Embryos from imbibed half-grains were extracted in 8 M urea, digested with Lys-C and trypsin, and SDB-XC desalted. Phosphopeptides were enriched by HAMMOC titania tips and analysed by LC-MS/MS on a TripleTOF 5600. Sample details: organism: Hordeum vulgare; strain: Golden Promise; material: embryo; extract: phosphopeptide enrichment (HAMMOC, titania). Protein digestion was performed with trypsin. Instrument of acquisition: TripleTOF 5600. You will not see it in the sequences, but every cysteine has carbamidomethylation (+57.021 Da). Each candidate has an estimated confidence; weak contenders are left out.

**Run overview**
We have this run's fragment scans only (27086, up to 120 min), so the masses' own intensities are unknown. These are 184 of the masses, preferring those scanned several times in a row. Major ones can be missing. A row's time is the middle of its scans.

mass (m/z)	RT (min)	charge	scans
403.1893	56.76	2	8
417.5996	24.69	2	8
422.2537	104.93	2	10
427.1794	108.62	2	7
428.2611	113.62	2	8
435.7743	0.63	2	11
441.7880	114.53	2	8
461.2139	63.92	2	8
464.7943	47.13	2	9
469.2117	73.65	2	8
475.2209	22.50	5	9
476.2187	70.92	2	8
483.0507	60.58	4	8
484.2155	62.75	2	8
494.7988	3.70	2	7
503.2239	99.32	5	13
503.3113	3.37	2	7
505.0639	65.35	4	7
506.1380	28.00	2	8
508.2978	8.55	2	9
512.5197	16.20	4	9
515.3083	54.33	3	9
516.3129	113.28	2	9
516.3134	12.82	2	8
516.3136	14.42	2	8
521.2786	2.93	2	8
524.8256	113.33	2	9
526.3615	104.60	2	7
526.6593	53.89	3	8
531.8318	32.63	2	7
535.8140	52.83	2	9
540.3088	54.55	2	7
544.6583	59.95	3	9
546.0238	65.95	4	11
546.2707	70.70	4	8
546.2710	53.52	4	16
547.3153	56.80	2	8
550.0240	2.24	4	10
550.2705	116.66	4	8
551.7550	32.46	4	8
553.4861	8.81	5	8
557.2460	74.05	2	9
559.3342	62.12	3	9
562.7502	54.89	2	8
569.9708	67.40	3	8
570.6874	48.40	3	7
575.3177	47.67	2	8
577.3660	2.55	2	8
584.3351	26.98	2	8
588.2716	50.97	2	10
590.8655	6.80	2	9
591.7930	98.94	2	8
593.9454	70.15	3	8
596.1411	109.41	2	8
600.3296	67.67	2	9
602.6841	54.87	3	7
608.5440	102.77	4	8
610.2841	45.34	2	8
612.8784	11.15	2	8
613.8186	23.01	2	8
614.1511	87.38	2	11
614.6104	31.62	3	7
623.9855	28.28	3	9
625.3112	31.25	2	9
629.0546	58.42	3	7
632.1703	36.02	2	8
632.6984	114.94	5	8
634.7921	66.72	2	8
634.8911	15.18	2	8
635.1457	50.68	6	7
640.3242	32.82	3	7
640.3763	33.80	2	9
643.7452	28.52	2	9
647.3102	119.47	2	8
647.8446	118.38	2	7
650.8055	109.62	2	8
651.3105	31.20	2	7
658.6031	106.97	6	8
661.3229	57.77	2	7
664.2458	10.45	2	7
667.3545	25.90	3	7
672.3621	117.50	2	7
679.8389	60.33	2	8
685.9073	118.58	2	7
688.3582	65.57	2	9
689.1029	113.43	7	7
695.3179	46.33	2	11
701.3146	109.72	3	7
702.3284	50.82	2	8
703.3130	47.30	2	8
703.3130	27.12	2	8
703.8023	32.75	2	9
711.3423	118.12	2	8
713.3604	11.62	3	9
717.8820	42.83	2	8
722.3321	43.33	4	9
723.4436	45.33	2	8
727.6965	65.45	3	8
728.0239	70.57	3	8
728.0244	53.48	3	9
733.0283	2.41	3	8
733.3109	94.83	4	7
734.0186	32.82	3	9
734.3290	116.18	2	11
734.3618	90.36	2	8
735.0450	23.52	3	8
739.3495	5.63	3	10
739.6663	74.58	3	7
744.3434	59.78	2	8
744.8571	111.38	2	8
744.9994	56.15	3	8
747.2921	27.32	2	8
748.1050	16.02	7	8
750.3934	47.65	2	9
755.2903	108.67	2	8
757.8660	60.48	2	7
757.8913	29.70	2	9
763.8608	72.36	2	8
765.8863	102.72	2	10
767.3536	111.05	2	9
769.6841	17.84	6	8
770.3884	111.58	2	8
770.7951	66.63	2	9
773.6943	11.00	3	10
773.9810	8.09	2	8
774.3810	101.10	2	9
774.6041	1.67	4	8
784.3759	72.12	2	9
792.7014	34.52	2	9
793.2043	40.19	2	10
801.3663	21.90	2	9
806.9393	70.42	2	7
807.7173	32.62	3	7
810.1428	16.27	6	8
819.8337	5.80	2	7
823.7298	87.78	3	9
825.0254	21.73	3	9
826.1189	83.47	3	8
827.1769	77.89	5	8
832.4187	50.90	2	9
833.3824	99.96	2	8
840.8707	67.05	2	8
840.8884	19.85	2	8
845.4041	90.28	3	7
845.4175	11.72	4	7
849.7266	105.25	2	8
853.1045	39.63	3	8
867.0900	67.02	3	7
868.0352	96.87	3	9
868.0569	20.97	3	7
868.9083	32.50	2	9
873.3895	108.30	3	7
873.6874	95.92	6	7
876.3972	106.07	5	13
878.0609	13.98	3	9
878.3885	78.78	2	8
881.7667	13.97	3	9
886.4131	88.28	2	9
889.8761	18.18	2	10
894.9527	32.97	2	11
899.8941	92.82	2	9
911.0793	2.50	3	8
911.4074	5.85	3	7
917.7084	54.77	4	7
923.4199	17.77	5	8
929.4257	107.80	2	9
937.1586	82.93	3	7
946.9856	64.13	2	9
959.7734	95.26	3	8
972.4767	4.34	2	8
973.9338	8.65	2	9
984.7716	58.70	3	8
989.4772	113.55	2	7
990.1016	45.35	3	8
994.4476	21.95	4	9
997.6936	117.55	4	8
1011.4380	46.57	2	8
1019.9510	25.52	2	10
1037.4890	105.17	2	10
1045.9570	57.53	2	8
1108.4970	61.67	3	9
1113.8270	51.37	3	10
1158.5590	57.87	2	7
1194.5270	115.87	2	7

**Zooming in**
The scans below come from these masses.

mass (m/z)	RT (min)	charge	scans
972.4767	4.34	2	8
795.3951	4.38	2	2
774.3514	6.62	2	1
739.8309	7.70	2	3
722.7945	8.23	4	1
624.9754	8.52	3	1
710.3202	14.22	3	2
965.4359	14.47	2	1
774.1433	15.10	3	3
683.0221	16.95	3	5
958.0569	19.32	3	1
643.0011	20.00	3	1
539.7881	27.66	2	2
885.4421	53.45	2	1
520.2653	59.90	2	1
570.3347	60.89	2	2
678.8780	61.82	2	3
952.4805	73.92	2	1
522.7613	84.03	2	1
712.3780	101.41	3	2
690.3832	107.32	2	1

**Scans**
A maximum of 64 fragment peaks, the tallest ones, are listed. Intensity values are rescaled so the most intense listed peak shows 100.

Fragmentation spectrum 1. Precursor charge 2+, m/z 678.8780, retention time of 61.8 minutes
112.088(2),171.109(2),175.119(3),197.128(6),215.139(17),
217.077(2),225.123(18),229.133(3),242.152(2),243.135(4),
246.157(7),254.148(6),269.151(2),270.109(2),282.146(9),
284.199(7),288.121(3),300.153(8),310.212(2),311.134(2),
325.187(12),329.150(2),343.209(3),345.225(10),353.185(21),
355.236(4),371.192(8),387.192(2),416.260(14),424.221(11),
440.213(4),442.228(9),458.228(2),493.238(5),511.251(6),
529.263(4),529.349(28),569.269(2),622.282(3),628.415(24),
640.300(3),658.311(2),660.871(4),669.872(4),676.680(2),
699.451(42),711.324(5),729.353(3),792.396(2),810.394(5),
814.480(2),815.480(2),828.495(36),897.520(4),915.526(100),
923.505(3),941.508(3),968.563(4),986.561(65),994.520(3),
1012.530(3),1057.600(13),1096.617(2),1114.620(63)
Peptide: ELGAASEAVLAVAR
Match confidence: 99%
Other possibilities: none in contention
Identified fragments:
y1: 175.119
y2: 246.157
y3: 345.225
y4: 416.260
y5: 529.349
y6: 628.415
y7: 699.451
y8: 828.495
y9: 915.526
y10: 986.561
y11: 1057.600
y12: 1114.620
b2: 243.135
b3: 300.153
b4: 371.192
b5: 442.228
b6: 529.263
b7: 658.311
b8: 729.353
b10: 941.508
b11: 1012.530
y2-NH3: 229.133
y9-H2O: 897.520
y10-H2O: 968.563
y12-H2O: 1096.617
b2-H2O: 225.123
b3-H2O: 282.146
b4-H2O: 353.185
b5-H2O: 424.221
b6-H2O: 511.251
b7-H2O: 640.300
b8-H2O: 711.324
b9-H2O: 810.394
b11-H2O: 994.520
a2: 215.139
parent-H2O(2+): 669.872
int(LGA): 242.152
int(ASE-H2O): 270.109
int(AVL): 284.199
int(ASE): 288.121
int(AVLA): 355.236
immonium R-NH3: 112.088

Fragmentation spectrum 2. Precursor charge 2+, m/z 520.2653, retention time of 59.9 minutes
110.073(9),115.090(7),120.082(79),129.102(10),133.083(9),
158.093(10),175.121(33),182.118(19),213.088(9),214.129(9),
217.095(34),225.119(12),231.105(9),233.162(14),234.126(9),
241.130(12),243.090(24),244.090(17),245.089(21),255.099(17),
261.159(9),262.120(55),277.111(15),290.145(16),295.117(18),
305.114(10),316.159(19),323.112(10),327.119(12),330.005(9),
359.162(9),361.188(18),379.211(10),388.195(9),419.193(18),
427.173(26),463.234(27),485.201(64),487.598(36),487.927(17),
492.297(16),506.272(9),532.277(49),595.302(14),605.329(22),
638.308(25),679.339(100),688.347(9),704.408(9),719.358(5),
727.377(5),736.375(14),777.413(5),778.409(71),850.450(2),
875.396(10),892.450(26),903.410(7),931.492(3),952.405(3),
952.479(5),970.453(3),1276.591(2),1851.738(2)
Peptide: FNVFLEDR
Match confidence: 99%
Other possibilities: none in contention
Identified fragments:
y1: 175.121
y2: 290.145
y3: 419.193
y4: 532.277
y5: 679.339
y6: 778.409
y7: 892.450
b2: 262.120
b3: 361.188
y1-NH3: 158.093
b2-NH3: 245.089
a2: 234.126
int(FL): 261.159
immonium F: 120.082

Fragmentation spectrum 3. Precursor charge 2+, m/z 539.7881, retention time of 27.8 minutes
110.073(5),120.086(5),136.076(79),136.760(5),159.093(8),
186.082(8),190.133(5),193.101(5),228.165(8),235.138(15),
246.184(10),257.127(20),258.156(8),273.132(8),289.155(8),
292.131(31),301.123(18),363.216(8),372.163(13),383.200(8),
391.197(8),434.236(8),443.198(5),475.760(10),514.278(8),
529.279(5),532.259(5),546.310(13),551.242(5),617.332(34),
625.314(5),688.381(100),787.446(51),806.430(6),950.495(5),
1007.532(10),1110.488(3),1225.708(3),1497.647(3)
Peptide: AGYVAANWVK
Match confidence: 99%
Other possibilities: none in contention
Identified fragments:
y2: 246.184
y4: 546.310
y5: 617.332
y6: 688.381
y7: 787.446
y8: 950.495
y8(2+): 475.760
y9: 1007.532
b3: 292.131
b4: 391.197
y4-NH3: 529.279
int(AAN): 257.127
immonium Y: 136.076
immonium W: 159.093

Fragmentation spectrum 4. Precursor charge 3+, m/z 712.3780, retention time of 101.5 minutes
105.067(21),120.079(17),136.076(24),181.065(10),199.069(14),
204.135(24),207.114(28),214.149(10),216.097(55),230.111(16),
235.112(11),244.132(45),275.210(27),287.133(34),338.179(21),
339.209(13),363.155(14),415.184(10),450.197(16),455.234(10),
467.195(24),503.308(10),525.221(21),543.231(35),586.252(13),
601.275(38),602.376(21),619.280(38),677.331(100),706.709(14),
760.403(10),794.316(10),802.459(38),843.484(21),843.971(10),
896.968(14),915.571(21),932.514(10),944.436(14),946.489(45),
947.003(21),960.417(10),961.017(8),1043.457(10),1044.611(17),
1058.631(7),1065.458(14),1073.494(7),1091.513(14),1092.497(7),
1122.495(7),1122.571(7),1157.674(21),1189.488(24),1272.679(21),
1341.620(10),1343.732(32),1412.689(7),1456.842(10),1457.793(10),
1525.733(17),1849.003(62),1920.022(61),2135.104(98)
Peptide: SQAYTQLADLELAEVDIKK
Match confidence: 99%
Other possibilities: none in contention
Identified fragments:
y2: 275.210
y5: 602.376
y7: 802.459
y9: 1044.611
y10: 1157.674
y12: 1343.732
y13: 1456.842
y15(2+): 843.484
y16: 1849.003
y17: 1920.022
b2: 216.097
b3: 287.133
b4: 450.197
b2-NH3: 199.069
parent-NH3(3+): 706.709
parent: 2135.104
int(AEVD): 415.184
immonium Y: 136.076

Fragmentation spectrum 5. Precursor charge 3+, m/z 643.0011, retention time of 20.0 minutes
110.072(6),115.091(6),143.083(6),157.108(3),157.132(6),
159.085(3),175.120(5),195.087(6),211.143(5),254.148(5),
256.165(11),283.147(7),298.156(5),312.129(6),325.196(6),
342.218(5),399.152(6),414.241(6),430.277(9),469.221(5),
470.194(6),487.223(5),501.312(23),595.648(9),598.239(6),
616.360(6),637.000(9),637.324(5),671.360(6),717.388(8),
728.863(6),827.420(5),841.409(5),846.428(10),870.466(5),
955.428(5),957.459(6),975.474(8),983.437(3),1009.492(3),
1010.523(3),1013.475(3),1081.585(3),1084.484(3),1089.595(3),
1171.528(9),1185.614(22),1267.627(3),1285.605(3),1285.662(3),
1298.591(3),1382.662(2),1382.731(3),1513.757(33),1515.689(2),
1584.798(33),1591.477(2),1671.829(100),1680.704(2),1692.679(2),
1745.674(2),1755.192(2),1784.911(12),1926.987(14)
Peptide: AALSAGDRPLEETDAAAIR
Match confidence: 99%
Other possibilities: none in contention
Identified fragments:
y1: 175.120
y4: 430.277
y5: 501.312
y7: 717.388
y8: 846.428
y9: 975.474
y11: 1185.614
y12(2+): 671.360
y13(2+): 728.863
y14: 1513.757
y15: 1584.798
y16: 1671.829
y17: 1784.911
b2: 143.083
b3: 256.165
b5: 414.241
y1-H2O: 157.108
y3-NH3: 342.218
y9-H2O: 957.459
y16-H2O(2+): 827.420
parent-H2O(3+): 637.000
parent-NH3(3+): 637.324
parent: 1926.987
int(PL): 211.143

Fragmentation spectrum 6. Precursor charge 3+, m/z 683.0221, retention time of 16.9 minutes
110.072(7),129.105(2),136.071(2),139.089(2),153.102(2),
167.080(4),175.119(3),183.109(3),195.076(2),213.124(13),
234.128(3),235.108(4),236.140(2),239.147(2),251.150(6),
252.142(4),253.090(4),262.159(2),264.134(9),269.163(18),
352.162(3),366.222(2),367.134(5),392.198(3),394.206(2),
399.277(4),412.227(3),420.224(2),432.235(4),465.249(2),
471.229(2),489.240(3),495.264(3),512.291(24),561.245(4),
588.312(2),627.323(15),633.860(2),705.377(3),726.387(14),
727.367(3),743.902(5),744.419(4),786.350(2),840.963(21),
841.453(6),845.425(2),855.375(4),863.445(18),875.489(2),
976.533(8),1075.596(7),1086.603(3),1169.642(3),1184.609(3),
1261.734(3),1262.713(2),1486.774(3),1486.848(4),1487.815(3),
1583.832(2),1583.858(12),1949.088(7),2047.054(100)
Peptide: KAS[Phospho]PPPQSVVLHVDHLSR
Match confidence: 99%
Other possibilities: none in contention
Identified fragments:
y1: 175.119
y4: 512.291
y5: 627.323
y6: 726.387
y7: 863.445
y7(2+): 432.235
y8: 976.533
y9: 1075.596
y13(2+): 743.902
y14: 1583.858
y15(2+): 840.963
b3: 367.134
b5: 561.245
b7: 786.350
b11: 1184.609
y4-NH3: 495.264
y7-H2O: 845.425
y16-H3PO4(2+): 875.489
b2-NH3: 183.109
b3-H3PO4: 269.163
b8-H2O: 855.375
parent: 2047.054
int(LH): 251.150
int(DH): 253.090
int(HVD): 352.162
int(PPPQ): 420.224
immonium H: 110.072

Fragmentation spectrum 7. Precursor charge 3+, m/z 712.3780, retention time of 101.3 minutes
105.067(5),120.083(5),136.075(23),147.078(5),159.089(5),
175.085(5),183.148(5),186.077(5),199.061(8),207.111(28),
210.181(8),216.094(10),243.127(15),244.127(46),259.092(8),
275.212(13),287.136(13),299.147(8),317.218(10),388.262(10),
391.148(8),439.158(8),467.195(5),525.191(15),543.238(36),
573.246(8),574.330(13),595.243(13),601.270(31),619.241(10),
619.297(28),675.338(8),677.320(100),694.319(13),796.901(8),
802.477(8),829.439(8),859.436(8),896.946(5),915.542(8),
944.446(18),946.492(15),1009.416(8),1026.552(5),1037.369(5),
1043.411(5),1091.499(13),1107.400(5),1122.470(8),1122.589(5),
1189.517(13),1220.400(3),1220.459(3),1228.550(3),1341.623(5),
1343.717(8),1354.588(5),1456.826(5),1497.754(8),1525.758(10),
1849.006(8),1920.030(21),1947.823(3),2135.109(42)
The same precursor as scan 4 and at about the same time. The peaks in common include scan 4's b2, b3, y2, y7, y12, y13, y16 and y17.
Peptide: SQAYTQLADLELAEVDIKK
Match confidence: 90%
Other possibilities: none in contention
Identified fragments:
y2: 275.212
y7: 802.477
y8: 915.542
y12: 1343.717
y13: 1456.826
y16: 1849.006
y17: 1920.030
b2: 216.094
b3: 287.136
parent: 2135.109
immonium Y: 136.075

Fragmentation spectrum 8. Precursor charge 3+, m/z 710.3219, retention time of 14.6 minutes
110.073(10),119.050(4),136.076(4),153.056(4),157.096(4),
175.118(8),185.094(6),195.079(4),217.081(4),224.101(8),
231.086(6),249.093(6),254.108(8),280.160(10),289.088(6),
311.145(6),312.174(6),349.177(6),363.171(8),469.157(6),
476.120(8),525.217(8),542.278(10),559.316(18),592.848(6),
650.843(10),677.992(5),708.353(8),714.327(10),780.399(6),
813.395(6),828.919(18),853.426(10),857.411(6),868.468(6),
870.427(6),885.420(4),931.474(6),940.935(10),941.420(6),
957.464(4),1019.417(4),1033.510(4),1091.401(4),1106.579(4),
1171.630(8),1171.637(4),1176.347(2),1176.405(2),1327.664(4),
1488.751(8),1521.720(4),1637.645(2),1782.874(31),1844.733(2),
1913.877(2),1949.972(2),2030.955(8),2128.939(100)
Peptide: TM[Oxidation]S[Phospho]GPATSETSLPVDRPMR
Match confidence: 90%
Other possibilities: none in contention
Identified fragments:
y1: 175.118
y4: 559.316
y4(2+): 280.160
y10: 1171.630
y11(2+): 650.843
y13: 1488.751
y14(2+): 780.399
y15(2+): 828.919
y17(2+): 940.935
b2: 249.093
y4-NH3: 542.278
y7-NH3: 853.426
y17-H3PO4: 1782.874
b2-CH4SO: 185.094
parent: 2128.939

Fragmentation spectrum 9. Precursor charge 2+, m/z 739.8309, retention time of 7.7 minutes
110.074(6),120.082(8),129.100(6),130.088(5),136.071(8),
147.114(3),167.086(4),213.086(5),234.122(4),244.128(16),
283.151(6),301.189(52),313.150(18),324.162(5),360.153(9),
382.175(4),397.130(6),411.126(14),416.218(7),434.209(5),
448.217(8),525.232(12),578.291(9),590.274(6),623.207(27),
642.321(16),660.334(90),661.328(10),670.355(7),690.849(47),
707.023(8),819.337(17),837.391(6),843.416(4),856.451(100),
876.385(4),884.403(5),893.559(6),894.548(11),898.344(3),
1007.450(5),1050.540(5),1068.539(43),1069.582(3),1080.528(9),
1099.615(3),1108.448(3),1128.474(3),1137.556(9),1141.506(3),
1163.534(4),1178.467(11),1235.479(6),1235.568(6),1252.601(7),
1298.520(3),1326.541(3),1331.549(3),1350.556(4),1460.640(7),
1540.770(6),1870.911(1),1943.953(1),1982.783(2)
Peptide: KDS[Phospho]PDPVPFDGPK
Match confidence: 99%
Other possibilities: none in contention
Identified fragments:
y1: 147.114
y3: 301.189
y4: 416.218
y6: 660.334
y8: 856.451
y10: 1068.539
y12: 1350.556
b2: 244.128
b3: 411.126
b5: 623.207
b7: 819.337
b10: 1178.467
b11: 1235.479
y1-NH3: 130.088
y6-H2O: 642.321
y10-H2O: 1050.540
y11-H3PO4: 1137.556
y12-H3PO4: 1252.601
b3-H3PO4: 313.150
b5-H3PO4: 525.232
parent-H3PO4(2+): 690.849
int(PD): 213.086
int(PFD): 360.153
immonium F: 120.082

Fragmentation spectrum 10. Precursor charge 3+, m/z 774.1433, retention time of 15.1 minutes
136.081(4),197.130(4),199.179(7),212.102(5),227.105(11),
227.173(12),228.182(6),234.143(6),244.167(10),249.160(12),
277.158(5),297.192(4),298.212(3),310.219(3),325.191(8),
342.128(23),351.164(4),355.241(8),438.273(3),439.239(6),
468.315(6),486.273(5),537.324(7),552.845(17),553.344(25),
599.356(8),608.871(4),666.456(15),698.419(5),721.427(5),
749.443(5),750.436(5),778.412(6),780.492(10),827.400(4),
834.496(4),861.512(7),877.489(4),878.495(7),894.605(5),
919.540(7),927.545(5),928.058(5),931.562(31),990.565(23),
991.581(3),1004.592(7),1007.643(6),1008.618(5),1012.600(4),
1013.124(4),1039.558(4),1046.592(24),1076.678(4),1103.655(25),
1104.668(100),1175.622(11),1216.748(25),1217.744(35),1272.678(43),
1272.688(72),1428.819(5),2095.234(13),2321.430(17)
Peptide: LLAGITIAHGGVIPNINPVLLPK
Match confidence: 90%
Other possibilities: none in contention
Identified fragments:
y2: 244.167
y6: 666.456
y7: 780.492
y9: 1007.643
y10: 1104.668
y10(2+): 552.845
y11: 1217.744
b2: 227.173
b3: 298.212
b5: 468.315
b11: 1004.592
b12: 1103.655
b13: 1216.748
b13(2+): 608.871
a2: 199.179
int(IPNI): 438.273
Apparently also in the isolation window: YLPEDPLFQLVSK, charge 2, m/z 774.92; its peaks: y2 234.143, y6 721.427, y8 931.562, y9 1046.592, y10 1175.622, y11 1272.678

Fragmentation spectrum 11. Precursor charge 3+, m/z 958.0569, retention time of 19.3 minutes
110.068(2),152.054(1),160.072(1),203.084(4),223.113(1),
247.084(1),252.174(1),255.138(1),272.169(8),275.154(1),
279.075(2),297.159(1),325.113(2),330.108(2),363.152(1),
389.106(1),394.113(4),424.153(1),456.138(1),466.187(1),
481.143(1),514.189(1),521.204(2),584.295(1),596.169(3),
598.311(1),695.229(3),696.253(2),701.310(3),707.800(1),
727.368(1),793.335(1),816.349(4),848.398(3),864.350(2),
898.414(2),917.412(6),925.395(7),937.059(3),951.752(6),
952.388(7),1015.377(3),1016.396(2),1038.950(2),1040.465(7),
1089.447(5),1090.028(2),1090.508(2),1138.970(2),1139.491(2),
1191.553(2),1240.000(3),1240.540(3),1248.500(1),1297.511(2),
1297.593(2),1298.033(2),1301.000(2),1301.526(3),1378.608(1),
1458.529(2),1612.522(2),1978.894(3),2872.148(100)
Peptide: M[Oxidation]MDSDVTSGQGAFDRKDS[Phospho]FGNEEPR
Match confidence: 50%
Other possibilities: MM[Oxidation]DSDVTSGQGAFDRKDS[Phospho]FGNEEPR 40%
Identified fragments (best match):
y2: 272.169
y6: 701.310
y7: 848.398
y8: 1015.377
y11(2+): 707.800
y18(2+): 1038.950
y19(2+): 1089.447
y20(2+): 1138.970
y22(2+): 1240.000
y23(2+): 1297.511
b3: 394.113
b4: 481.143
b5: 596.169
b6: 695.229
b14: 1458.529
b23(2+): 1301.000
y2-NH3: 255.138
y8-H3PO4: 917.412
y18-H3PO4: 1978.894
y19-H3PO4(2+): 1040.465
y20-H3PO4(2+): 1090.028
b3-CH4SO: 330.108
parent-H3PO4(3+): 925.395
parent-NH3(3+): 952.388
parent: 2872.148

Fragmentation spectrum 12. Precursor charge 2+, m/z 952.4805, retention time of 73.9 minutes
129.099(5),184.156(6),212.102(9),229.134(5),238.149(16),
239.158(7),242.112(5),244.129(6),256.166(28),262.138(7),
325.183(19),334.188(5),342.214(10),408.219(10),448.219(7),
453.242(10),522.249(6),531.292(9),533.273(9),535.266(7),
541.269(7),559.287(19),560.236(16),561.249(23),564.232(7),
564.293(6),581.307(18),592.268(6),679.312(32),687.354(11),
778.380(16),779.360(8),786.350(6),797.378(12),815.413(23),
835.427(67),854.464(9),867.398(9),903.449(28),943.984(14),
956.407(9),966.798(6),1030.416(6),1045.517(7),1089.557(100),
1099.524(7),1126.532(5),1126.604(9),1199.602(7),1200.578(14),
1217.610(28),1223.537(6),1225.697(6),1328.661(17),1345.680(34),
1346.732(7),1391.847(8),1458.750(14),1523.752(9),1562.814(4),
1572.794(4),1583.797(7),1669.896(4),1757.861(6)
Peptide: FSPNIQQPTIVSGSWDK
Match confidence: 99%
Other possibilities: none in contention
Identified fragments:
y2: 262.138
y3: 448.219
y5: 592.268
y6: 679.312
y7: 778.380
y10: 1089.557
y11: 1217.610
y12: 1345.680
y13: 1458.750
y14: 1572.794
y15(2+): 835.427
b5: 559.287
b6: 687.354
b7: 815.413
b10: 1126.604
b16: 1757.861
y2-H2O: 244.129
y11-H2O: 1199.602
y11-NH3: 1200.578
y12-NH3: 1328.661
b5-H2O: 541.269
a5: 531.292
parent-NH3(2+): 943.984
int(PN): 212.102
int(PNIQ): 453.242
int(PNIQQ): 581.307

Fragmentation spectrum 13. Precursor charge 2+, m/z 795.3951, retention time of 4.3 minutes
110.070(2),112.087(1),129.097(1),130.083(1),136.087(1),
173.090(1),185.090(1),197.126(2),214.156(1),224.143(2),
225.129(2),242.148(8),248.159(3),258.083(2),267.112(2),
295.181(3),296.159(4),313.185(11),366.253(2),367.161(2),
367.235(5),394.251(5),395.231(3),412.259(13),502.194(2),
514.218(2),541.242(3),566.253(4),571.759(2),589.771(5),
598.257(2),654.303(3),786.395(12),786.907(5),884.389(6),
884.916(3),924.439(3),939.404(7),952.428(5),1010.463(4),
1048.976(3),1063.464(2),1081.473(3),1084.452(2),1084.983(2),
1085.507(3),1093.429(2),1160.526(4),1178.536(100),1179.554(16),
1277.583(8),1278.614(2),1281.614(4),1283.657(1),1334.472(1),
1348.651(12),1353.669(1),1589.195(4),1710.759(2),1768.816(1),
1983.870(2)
Peptide: QLAVPEGTEVCGTTK
Match confidence: 99%
Other possibilities: none in contention
Identified fragments:
y2: 248.159
y5: 566.253
y9: 952.428
y10: 1081.473
y10(2+): 541.242
y11: 1178.536
y11(2+): 589.771
y12: 1277.583
y13: 1348.651
b2: 242.148
b3: 313.185
b4: 412.259
y1-NH3: 130.083
y10-H2O: 1063.464
y11-H2O: 1160.526
b2-H2O: 224.143
b3-H2O: 295.181
b3-NH3: 296.159
b4-H2O: 394.251
b4-NH3: 395.231
a2: 214.156
parent-H2O(2+): 786.395
int(VP): 197.126

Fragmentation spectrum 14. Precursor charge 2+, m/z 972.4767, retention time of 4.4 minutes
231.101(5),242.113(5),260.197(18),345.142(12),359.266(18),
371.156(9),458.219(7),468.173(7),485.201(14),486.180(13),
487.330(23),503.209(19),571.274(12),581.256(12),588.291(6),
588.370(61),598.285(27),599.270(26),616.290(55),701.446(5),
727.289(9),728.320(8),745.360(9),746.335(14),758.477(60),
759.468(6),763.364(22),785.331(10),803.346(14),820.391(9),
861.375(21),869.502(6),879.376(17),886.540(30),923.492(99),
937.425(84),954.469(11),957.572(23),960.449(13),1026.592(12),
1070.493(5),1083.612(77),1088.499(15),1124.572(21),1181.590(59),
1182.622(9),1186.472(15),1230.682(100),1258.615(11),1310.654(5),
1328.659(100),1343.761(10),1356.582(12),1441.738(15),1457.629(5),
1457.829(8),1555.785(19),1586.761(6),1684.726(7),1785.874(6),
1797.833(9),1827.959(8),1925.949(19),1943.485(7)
Peptide: SATENIFGS[Phospho]AQGLTQVLK
Match confidence: 99%
Other possibilities: none in contention
Identified fragments:
y2: 260.197
y3: 359.266
y4: 487.330
y5: 588.370
y6: 701.446
y7: 758.477
y8: 886.540
y9: 957.572
y10: 1124.572
y11: 1181.590
y12: 1328.659
y13: 1441.738
y14: 1555.785
y16: 1785.874
b5: 503.209
b6: 616.290
b7: 763.364
b8: 820.391
b11: 1186.472
b13: 1356.582
b14: 1457.629
b17: 1797.833
y8-NH3: 869.502
y10-H3PO4: 1026.592
y11-H3PO4: 1083.612
y12-H3PO4: 1230.682
y12-H2O: 1310.654
y13-H3PO4: 1343.761
b3-H2O: 242.113
b4-H2O: 371.156
b5-H2O: 485.201
b5-NH3: 486.180
b6-H2O: 598.285
b6-NH3: 599.270
b7-H2O: 745.360
b7-NH3: 746.335
b8-NH3: 803.346
b10-H3PO4: 960.449
b11-H3PO4: 1088.499
b13-H3PO4: 1258.615
b16-H3PO4: 1586.761
parent-H3PO4(2+): 923.492
int(TEN): 345.142

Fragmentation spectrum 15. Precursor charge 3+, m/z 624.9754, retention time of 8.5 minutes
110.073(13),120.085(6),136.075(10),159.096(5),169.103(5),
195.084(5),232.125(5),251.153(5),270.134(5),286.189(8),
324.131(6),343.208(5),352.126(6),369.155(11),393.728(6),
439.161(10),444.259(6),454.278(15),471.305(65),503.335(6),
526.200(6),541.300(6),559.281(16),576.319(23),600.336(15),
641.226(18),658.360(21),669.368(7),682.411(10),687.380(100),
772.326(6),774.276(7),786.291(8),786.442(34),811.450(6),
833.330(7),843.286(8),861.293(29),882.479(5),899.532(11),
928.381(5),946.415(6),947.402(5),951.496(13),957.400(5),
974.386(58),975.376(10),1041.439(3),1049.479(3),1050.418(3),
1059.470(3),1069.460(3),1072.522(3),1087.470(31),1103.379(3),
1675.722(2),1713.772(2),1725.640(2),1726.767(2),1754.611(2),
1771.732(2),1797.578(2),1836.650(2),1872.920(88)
Peptide: SDGHEDYGLLVSEPARK
Match confidence: 90%
Other possibilities: none in contention
Identified fragments:
y4: 471.305
y6: 687.380
y7: 786.442
y7(2+): 393.728
y8: 899.532
b9: 974.386
b10: 1087.470
y2-NH3: 286.189
y4-NH3: 454.278
y6-H2O: 669.368
b8-H2O: 843.286
b10-H2O: 1069.460
a10: 1059.470
parent: 1872.920
int(GHE): 324.131
int(DGHE): 439.161
immonium H: 110.073
immonium Y: 136.075

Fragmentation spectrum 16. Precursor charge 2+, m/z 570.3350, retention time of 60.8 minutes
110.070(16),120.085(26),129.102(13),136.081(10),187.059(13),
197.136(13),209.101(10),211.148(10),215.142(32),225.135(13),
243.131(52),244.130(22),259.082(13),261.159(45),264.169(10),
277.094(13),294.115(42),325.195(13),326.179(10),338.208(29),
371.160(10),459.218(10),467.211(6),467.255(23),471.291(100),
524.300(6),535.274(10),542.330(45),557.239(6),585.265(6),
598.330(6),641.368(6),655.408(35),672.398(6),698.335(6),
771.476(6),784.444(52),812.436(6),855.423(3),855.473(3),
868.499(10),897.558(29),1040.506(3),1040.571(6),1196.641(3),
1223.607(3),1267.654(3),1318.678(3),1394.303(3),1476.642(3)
Peptide: ELLELAPINK
Match confidence: 99%
Other possibilities: none in contention
Identified fragments:
y2: 261.159
y4: 471.291
y5: 542.330
y6: 655.408
y7: 784.444
y8: 897.558
b2: 243.131
y1-H2O: 129.102
y2-NH3: 244.130
b3-H2O: 338.208
b4-H2O: 467.255
a2: 215.142

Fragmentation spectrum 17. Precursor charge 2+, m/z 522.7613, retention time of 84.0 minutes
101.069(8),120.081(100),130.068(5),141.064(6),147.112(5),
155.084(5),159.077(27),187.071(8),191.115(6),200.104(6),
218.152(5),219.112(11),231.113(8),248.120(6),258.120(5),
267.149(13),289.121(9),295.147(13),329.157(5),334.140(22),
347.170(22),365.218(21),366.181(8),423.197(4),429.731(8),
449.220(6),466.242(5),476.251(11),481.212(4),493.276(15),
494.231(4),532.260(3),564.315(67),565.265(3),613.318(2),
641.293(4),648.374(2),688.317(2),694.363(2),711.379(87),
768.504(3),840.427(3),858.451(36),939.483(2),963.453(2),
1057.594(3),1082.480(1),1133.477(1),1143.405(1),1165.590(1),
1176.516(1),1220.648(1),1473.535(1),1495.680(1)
Peptide: DAFFAQFAK
Match confidence: 99%
Other possibilities: none in contention
Identified fragments:
y1: 147.112
y2: 218.152
y3: 365.218
y4: 493.276
y5: 564.315
y6: 711.379
y7: 858.451
y7(2+): 429.731
b2: 187.071
b3: 334.140
b4: 481.212
y4-NH3: 476.251
y6-NH3: 694.363
a2: 159.077
int(AQ): 200.104
int(AF): 219.112
int(FF-CO): 267.149
int(FF): 295.147
int(FAQ): 347.170
int(AFF): 366.181
immonium F: 120.081

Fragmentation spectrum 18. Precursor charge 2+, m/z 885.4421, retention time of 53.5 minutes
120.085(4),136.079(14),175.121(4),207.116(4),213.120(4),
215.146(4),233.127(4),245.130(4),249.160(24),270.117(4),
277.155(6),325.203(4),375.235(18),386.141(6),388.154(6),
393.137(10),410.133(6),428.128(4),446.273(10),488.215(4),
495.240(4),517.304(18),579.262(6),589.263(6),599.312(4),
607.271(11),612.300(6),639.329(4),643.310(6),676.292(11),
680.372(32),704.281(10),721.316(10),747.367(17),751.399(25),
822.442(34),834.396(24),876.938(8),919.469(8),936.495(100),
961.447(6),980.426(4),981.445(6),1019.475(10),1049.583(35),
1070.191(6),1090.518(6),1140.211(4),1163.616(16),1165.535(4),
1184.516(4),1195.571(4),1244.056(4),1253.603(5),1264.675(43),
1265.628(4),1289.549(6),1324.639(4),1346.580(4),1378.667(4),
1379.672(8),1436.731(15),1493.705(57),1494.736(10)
Peptide: IYGGDTNINAAYAASLR
Match confidence: 99%
Other possibilities: none in contention
Identified fragments:
y1: 175.121
y3: 375.235
y4: 446.273
y5: 517.304
y6: 680.372
y7: 751.399
y8: 822.442
y9: 936.495
y10: 1049.583
y11: 1163.616
y12: 1264.675
y13: 1379.672
y14: 1436.731
y15: 1493.705
y15(2+): 747.367
b2: 277.155
b6: 607.271
b7: 721.316
b8: 834.396
b10: 1019.475
b11: 1090.518
b12: 1253.603
b13: 1324.639
y9-NH3: 919.469
b5-H2O: 488.215
b6-H2O: 589.263
b7-NH3: 704.281
a2: 249.160
parent-NH3(2+): 876.938

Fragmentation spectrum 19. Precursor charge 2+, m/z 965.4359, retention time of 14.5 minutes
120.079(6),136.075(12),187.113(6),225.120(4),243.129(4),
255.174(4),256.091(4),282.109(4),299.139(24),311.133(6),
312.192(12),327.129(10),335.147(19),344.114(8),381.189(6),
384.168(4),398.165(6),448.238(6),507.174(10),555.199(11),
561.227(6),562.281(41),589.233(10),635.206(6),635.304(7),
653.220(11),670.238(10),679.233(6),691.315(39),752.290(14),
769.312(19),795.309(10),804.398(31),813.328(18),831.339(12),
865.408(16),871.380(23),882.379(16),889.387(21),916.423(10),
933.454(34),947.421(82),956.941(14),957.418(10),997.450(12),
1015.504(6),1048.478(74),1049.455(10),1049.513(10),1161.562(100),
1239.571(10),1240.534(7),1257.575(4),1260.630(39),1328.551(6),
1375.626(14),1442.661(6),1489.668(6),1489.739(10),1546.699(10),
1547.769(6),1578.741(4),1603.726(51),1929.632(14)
Peptide: YYGGNDVIDEIENLCR
Match confidence: 99%
Other possibilities: none in contention
Identified fragments:
y2: 335.147
y3: 448.238
y4: 562.281
y5: 691.315
y6: 804.398
y7: 933.454
y8: 1048.478
y9: 1161.562
y10: 1260.630
y11: 1375.626
y12: 1489.668
y13: 1546.699
y14: 1603.726
b2: 327.129
b6: 670.238
b7: 769.312
b8: 882.379
b11: 1239.571
y7-NH3: 916.423
b6-NH3: 653.220
b7-NH3: 752.290
a2: 299.139
parent-NH3(2+): 956.941
immonium Y: 136.075

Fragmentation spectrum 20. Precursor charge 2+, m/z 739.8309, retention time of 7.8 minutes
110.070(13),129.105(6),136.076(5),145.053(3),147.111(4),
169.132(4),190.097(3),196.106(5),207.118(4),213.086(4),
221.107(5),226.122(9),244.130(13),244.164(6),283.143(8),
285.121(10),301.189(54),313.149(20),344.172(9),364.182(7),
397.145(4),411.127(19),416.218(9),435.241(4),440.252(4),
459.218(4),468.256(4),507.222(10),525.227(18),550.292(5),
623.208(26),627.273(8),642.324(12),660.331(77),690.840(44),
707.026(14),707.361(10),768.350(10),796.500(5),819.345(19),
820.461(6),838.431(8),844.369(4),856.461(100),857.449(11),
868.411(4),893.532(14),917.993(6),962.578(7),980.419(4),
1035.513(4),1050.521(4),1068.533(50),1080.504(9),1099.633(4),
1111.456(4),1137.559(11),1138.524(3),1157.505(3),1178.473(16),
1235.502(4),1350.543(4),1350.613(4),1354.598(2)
The same precursor as scan 9 and at about the same time. Shared peaks include that scan's b11, y1, y3, y4, y6, y8, y10 and y12.
Peptide: KDS[Phospho]PDPVPFDGPK
Match confidence: 99%
Other possibilities: none in contention
Identified fragments:
y1: 147.111
y2: 244.164
y3: 301.189
y4: 416.218
y6: 660.331
y8: 856.461
y10: 1068.533
y12: 1350.543
b2: 244.130
b3: 411.127
b5: 623.208
b7: 819.345
b10: 1178.473
b11: 1235.502
y6-H2O: 642.324
y8-H2O: 838.431
y10-H2O: 1050.521
y11-H3PO4: 1137.559
b2-H2O: 226.122
b3-H3PO4: 313.149
b5-H3PO4: 525.227
b10-H3PO4: 1080.504
parent-H3PO4(2+): 690.840
int(PD): 213.086

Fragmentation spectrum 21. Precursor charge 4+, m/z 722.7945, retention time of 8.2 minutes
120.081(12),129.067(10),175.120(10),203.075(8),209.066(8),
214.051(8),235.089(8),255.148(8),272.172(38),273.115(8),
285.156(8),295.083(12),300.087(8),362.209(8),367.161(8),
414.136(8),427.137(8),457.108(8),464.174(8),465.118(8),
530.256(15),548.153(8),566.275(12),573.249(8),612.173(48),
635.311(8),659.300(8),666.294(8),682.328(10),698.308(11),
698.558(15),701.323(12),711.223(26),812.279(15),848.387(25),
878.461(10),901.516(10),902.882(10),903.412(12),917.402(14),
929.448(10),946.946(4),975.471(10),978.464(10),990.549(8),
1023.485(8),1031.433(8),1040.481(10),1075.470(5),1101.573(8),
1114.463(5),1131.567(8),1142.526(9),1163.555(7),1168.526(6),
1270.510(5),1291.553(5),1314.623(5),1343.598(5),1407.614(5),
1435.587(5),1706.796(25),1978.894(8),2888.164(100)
Peptide: M[Oxidation]M[Oxidation]DSDVTSGQGAFDRKDS[Phospho]FGNEEPR
Match confidence: 90%
Other possibilities: none in contention
Identified fragments:
y1: 175.120
y2: 272.172
y4: 530.256
y6: 701.323
y7: 848.387
y15(2+): 902.882
b2: 295.083
b5: 612.173
b6: 711.223
b7: 812.279
y2-NH3: 255.148
y8-H3PO4: 917.402
y15-H3PO4: 1706.796
y18-H3PO4: 1978.894
y19-H3PO4(2+): 1040.481
parent-H3PO4(4+): 698.308
parent: 2888.164
immonium F: 120.081
parent-H3PO4(4+)+i: 698.558

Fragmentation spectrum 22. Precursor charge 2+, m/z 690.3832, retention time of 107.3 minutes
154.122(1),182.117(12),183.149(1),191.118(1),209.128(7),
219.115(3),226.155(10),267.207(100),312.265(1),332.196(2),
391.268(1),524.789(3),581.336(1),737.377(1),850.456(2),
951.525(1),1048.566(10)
Peptide: AFLPTLVDVYNK
Match confidence: 90%
Other possibilities: none in contention
Identified fragments:
y6: 737.377
y7: 850.456
y8: 951.525
y9: 1048.566
y9(2+): 524.789
y10(2+): 581.336
b2: 219.115
b3: 332.196
a2: 191.118

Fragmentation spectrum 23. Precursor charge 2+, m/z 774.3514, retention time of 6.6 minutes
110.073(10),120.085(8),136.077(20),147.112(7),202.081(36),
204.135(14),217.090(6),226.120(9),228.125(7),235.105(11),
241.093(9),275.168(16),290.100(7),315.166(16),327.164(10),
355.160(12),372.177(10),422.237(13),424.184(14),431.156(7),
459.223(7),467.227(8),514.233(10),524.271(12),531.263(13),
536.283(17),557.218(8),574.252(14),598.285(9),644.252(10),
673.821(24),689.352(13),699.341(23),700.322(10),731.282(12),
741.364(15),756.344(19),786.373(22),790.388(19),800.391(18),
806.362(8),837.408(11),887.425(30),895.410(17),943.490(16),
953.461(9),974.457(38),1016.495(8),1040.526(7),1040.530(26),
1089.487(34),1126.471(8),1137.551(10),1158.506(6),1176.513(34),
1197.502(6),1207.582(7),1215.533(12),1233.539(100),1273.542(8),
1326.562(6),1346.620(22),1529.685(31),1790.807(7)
Peptide: SNLGSDSSTYNFAGK
Match confidence: 99%
Other possibilities: none in contention
Identified fragments:
y1: 147.112
y2: 204.135
y3: 275.168
y4: 422.237
y5: 536.283
y6: 699.341
y7: 800.391
y8: 887.425
y9: 974.457
y10: 1089.487
y11: 1176.513
y12: 1233.539
y13: 1346.620
y13(2+): 673.821
b2: 202.081
b3: 315.166
b5: 459.223
b6: 574.252
b11: 1126.471
b12: 1273.542
y11-H2O: 1158.506
y12-H2O: 1215.533
b4-NH3: 355.160
b6-NH3: 557.218
b7-NH3: 644.252
b8-NH3: 731.282
b13-H2O: 1326.562
int(SDS): 290.100
immonium Y: 136.077

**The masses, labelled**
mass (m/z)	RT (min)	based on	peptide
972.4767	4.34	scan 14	SATENIFGS[Phospho]AQGLTQVLK
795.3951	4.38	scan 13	QLAVPEGTEVCGTTK
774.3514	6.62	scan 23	SNLGSDSSTYNFAGK
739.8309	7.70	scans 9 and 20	KDS[Phospho]PDPVPFDGPK
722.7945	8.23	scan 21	M[Oxidation]M[Oxidation]DSDVTSGQGAFDRKDS[Phospho]FGNEEPR
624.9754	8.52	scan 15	SDGHEDYGLLVSEPARK
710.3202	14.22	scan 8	TM[Oxidation]S[Phospho]GPATSETSLPVDRPMR
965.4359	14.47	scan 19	YYGGNDVIDEIENLCR
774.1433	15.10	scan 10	LLAGITIAHGGVIPNINPVLLPK
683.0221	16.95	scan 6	KAS[Phospho]PPPQSVVLHVDHLSR
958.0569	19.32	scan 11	M[Oxidation]MDSDVTSGQGAFDRKDS[Phospho]FGNEEPR (site uncertain)
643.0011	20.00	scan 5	AALSAGDRPLEETDAAAIR
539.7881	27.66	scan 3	AGYVAANWVK
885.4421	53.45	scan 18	IYGGDTNINAAYAASLR
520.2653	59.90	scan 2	FNVFLEDR
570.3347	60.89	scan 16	ELLELAPINK
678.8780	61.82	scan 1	ELGAASEAVLAVAR
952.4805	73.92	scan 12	FSPNIQQPTIVSGSWDK
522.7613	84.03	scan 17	DAFFAQFAK
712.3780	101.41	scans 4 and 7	SQAYTQLADLELAEVDIKK
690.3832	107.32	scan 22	AFLPTLVDVYNK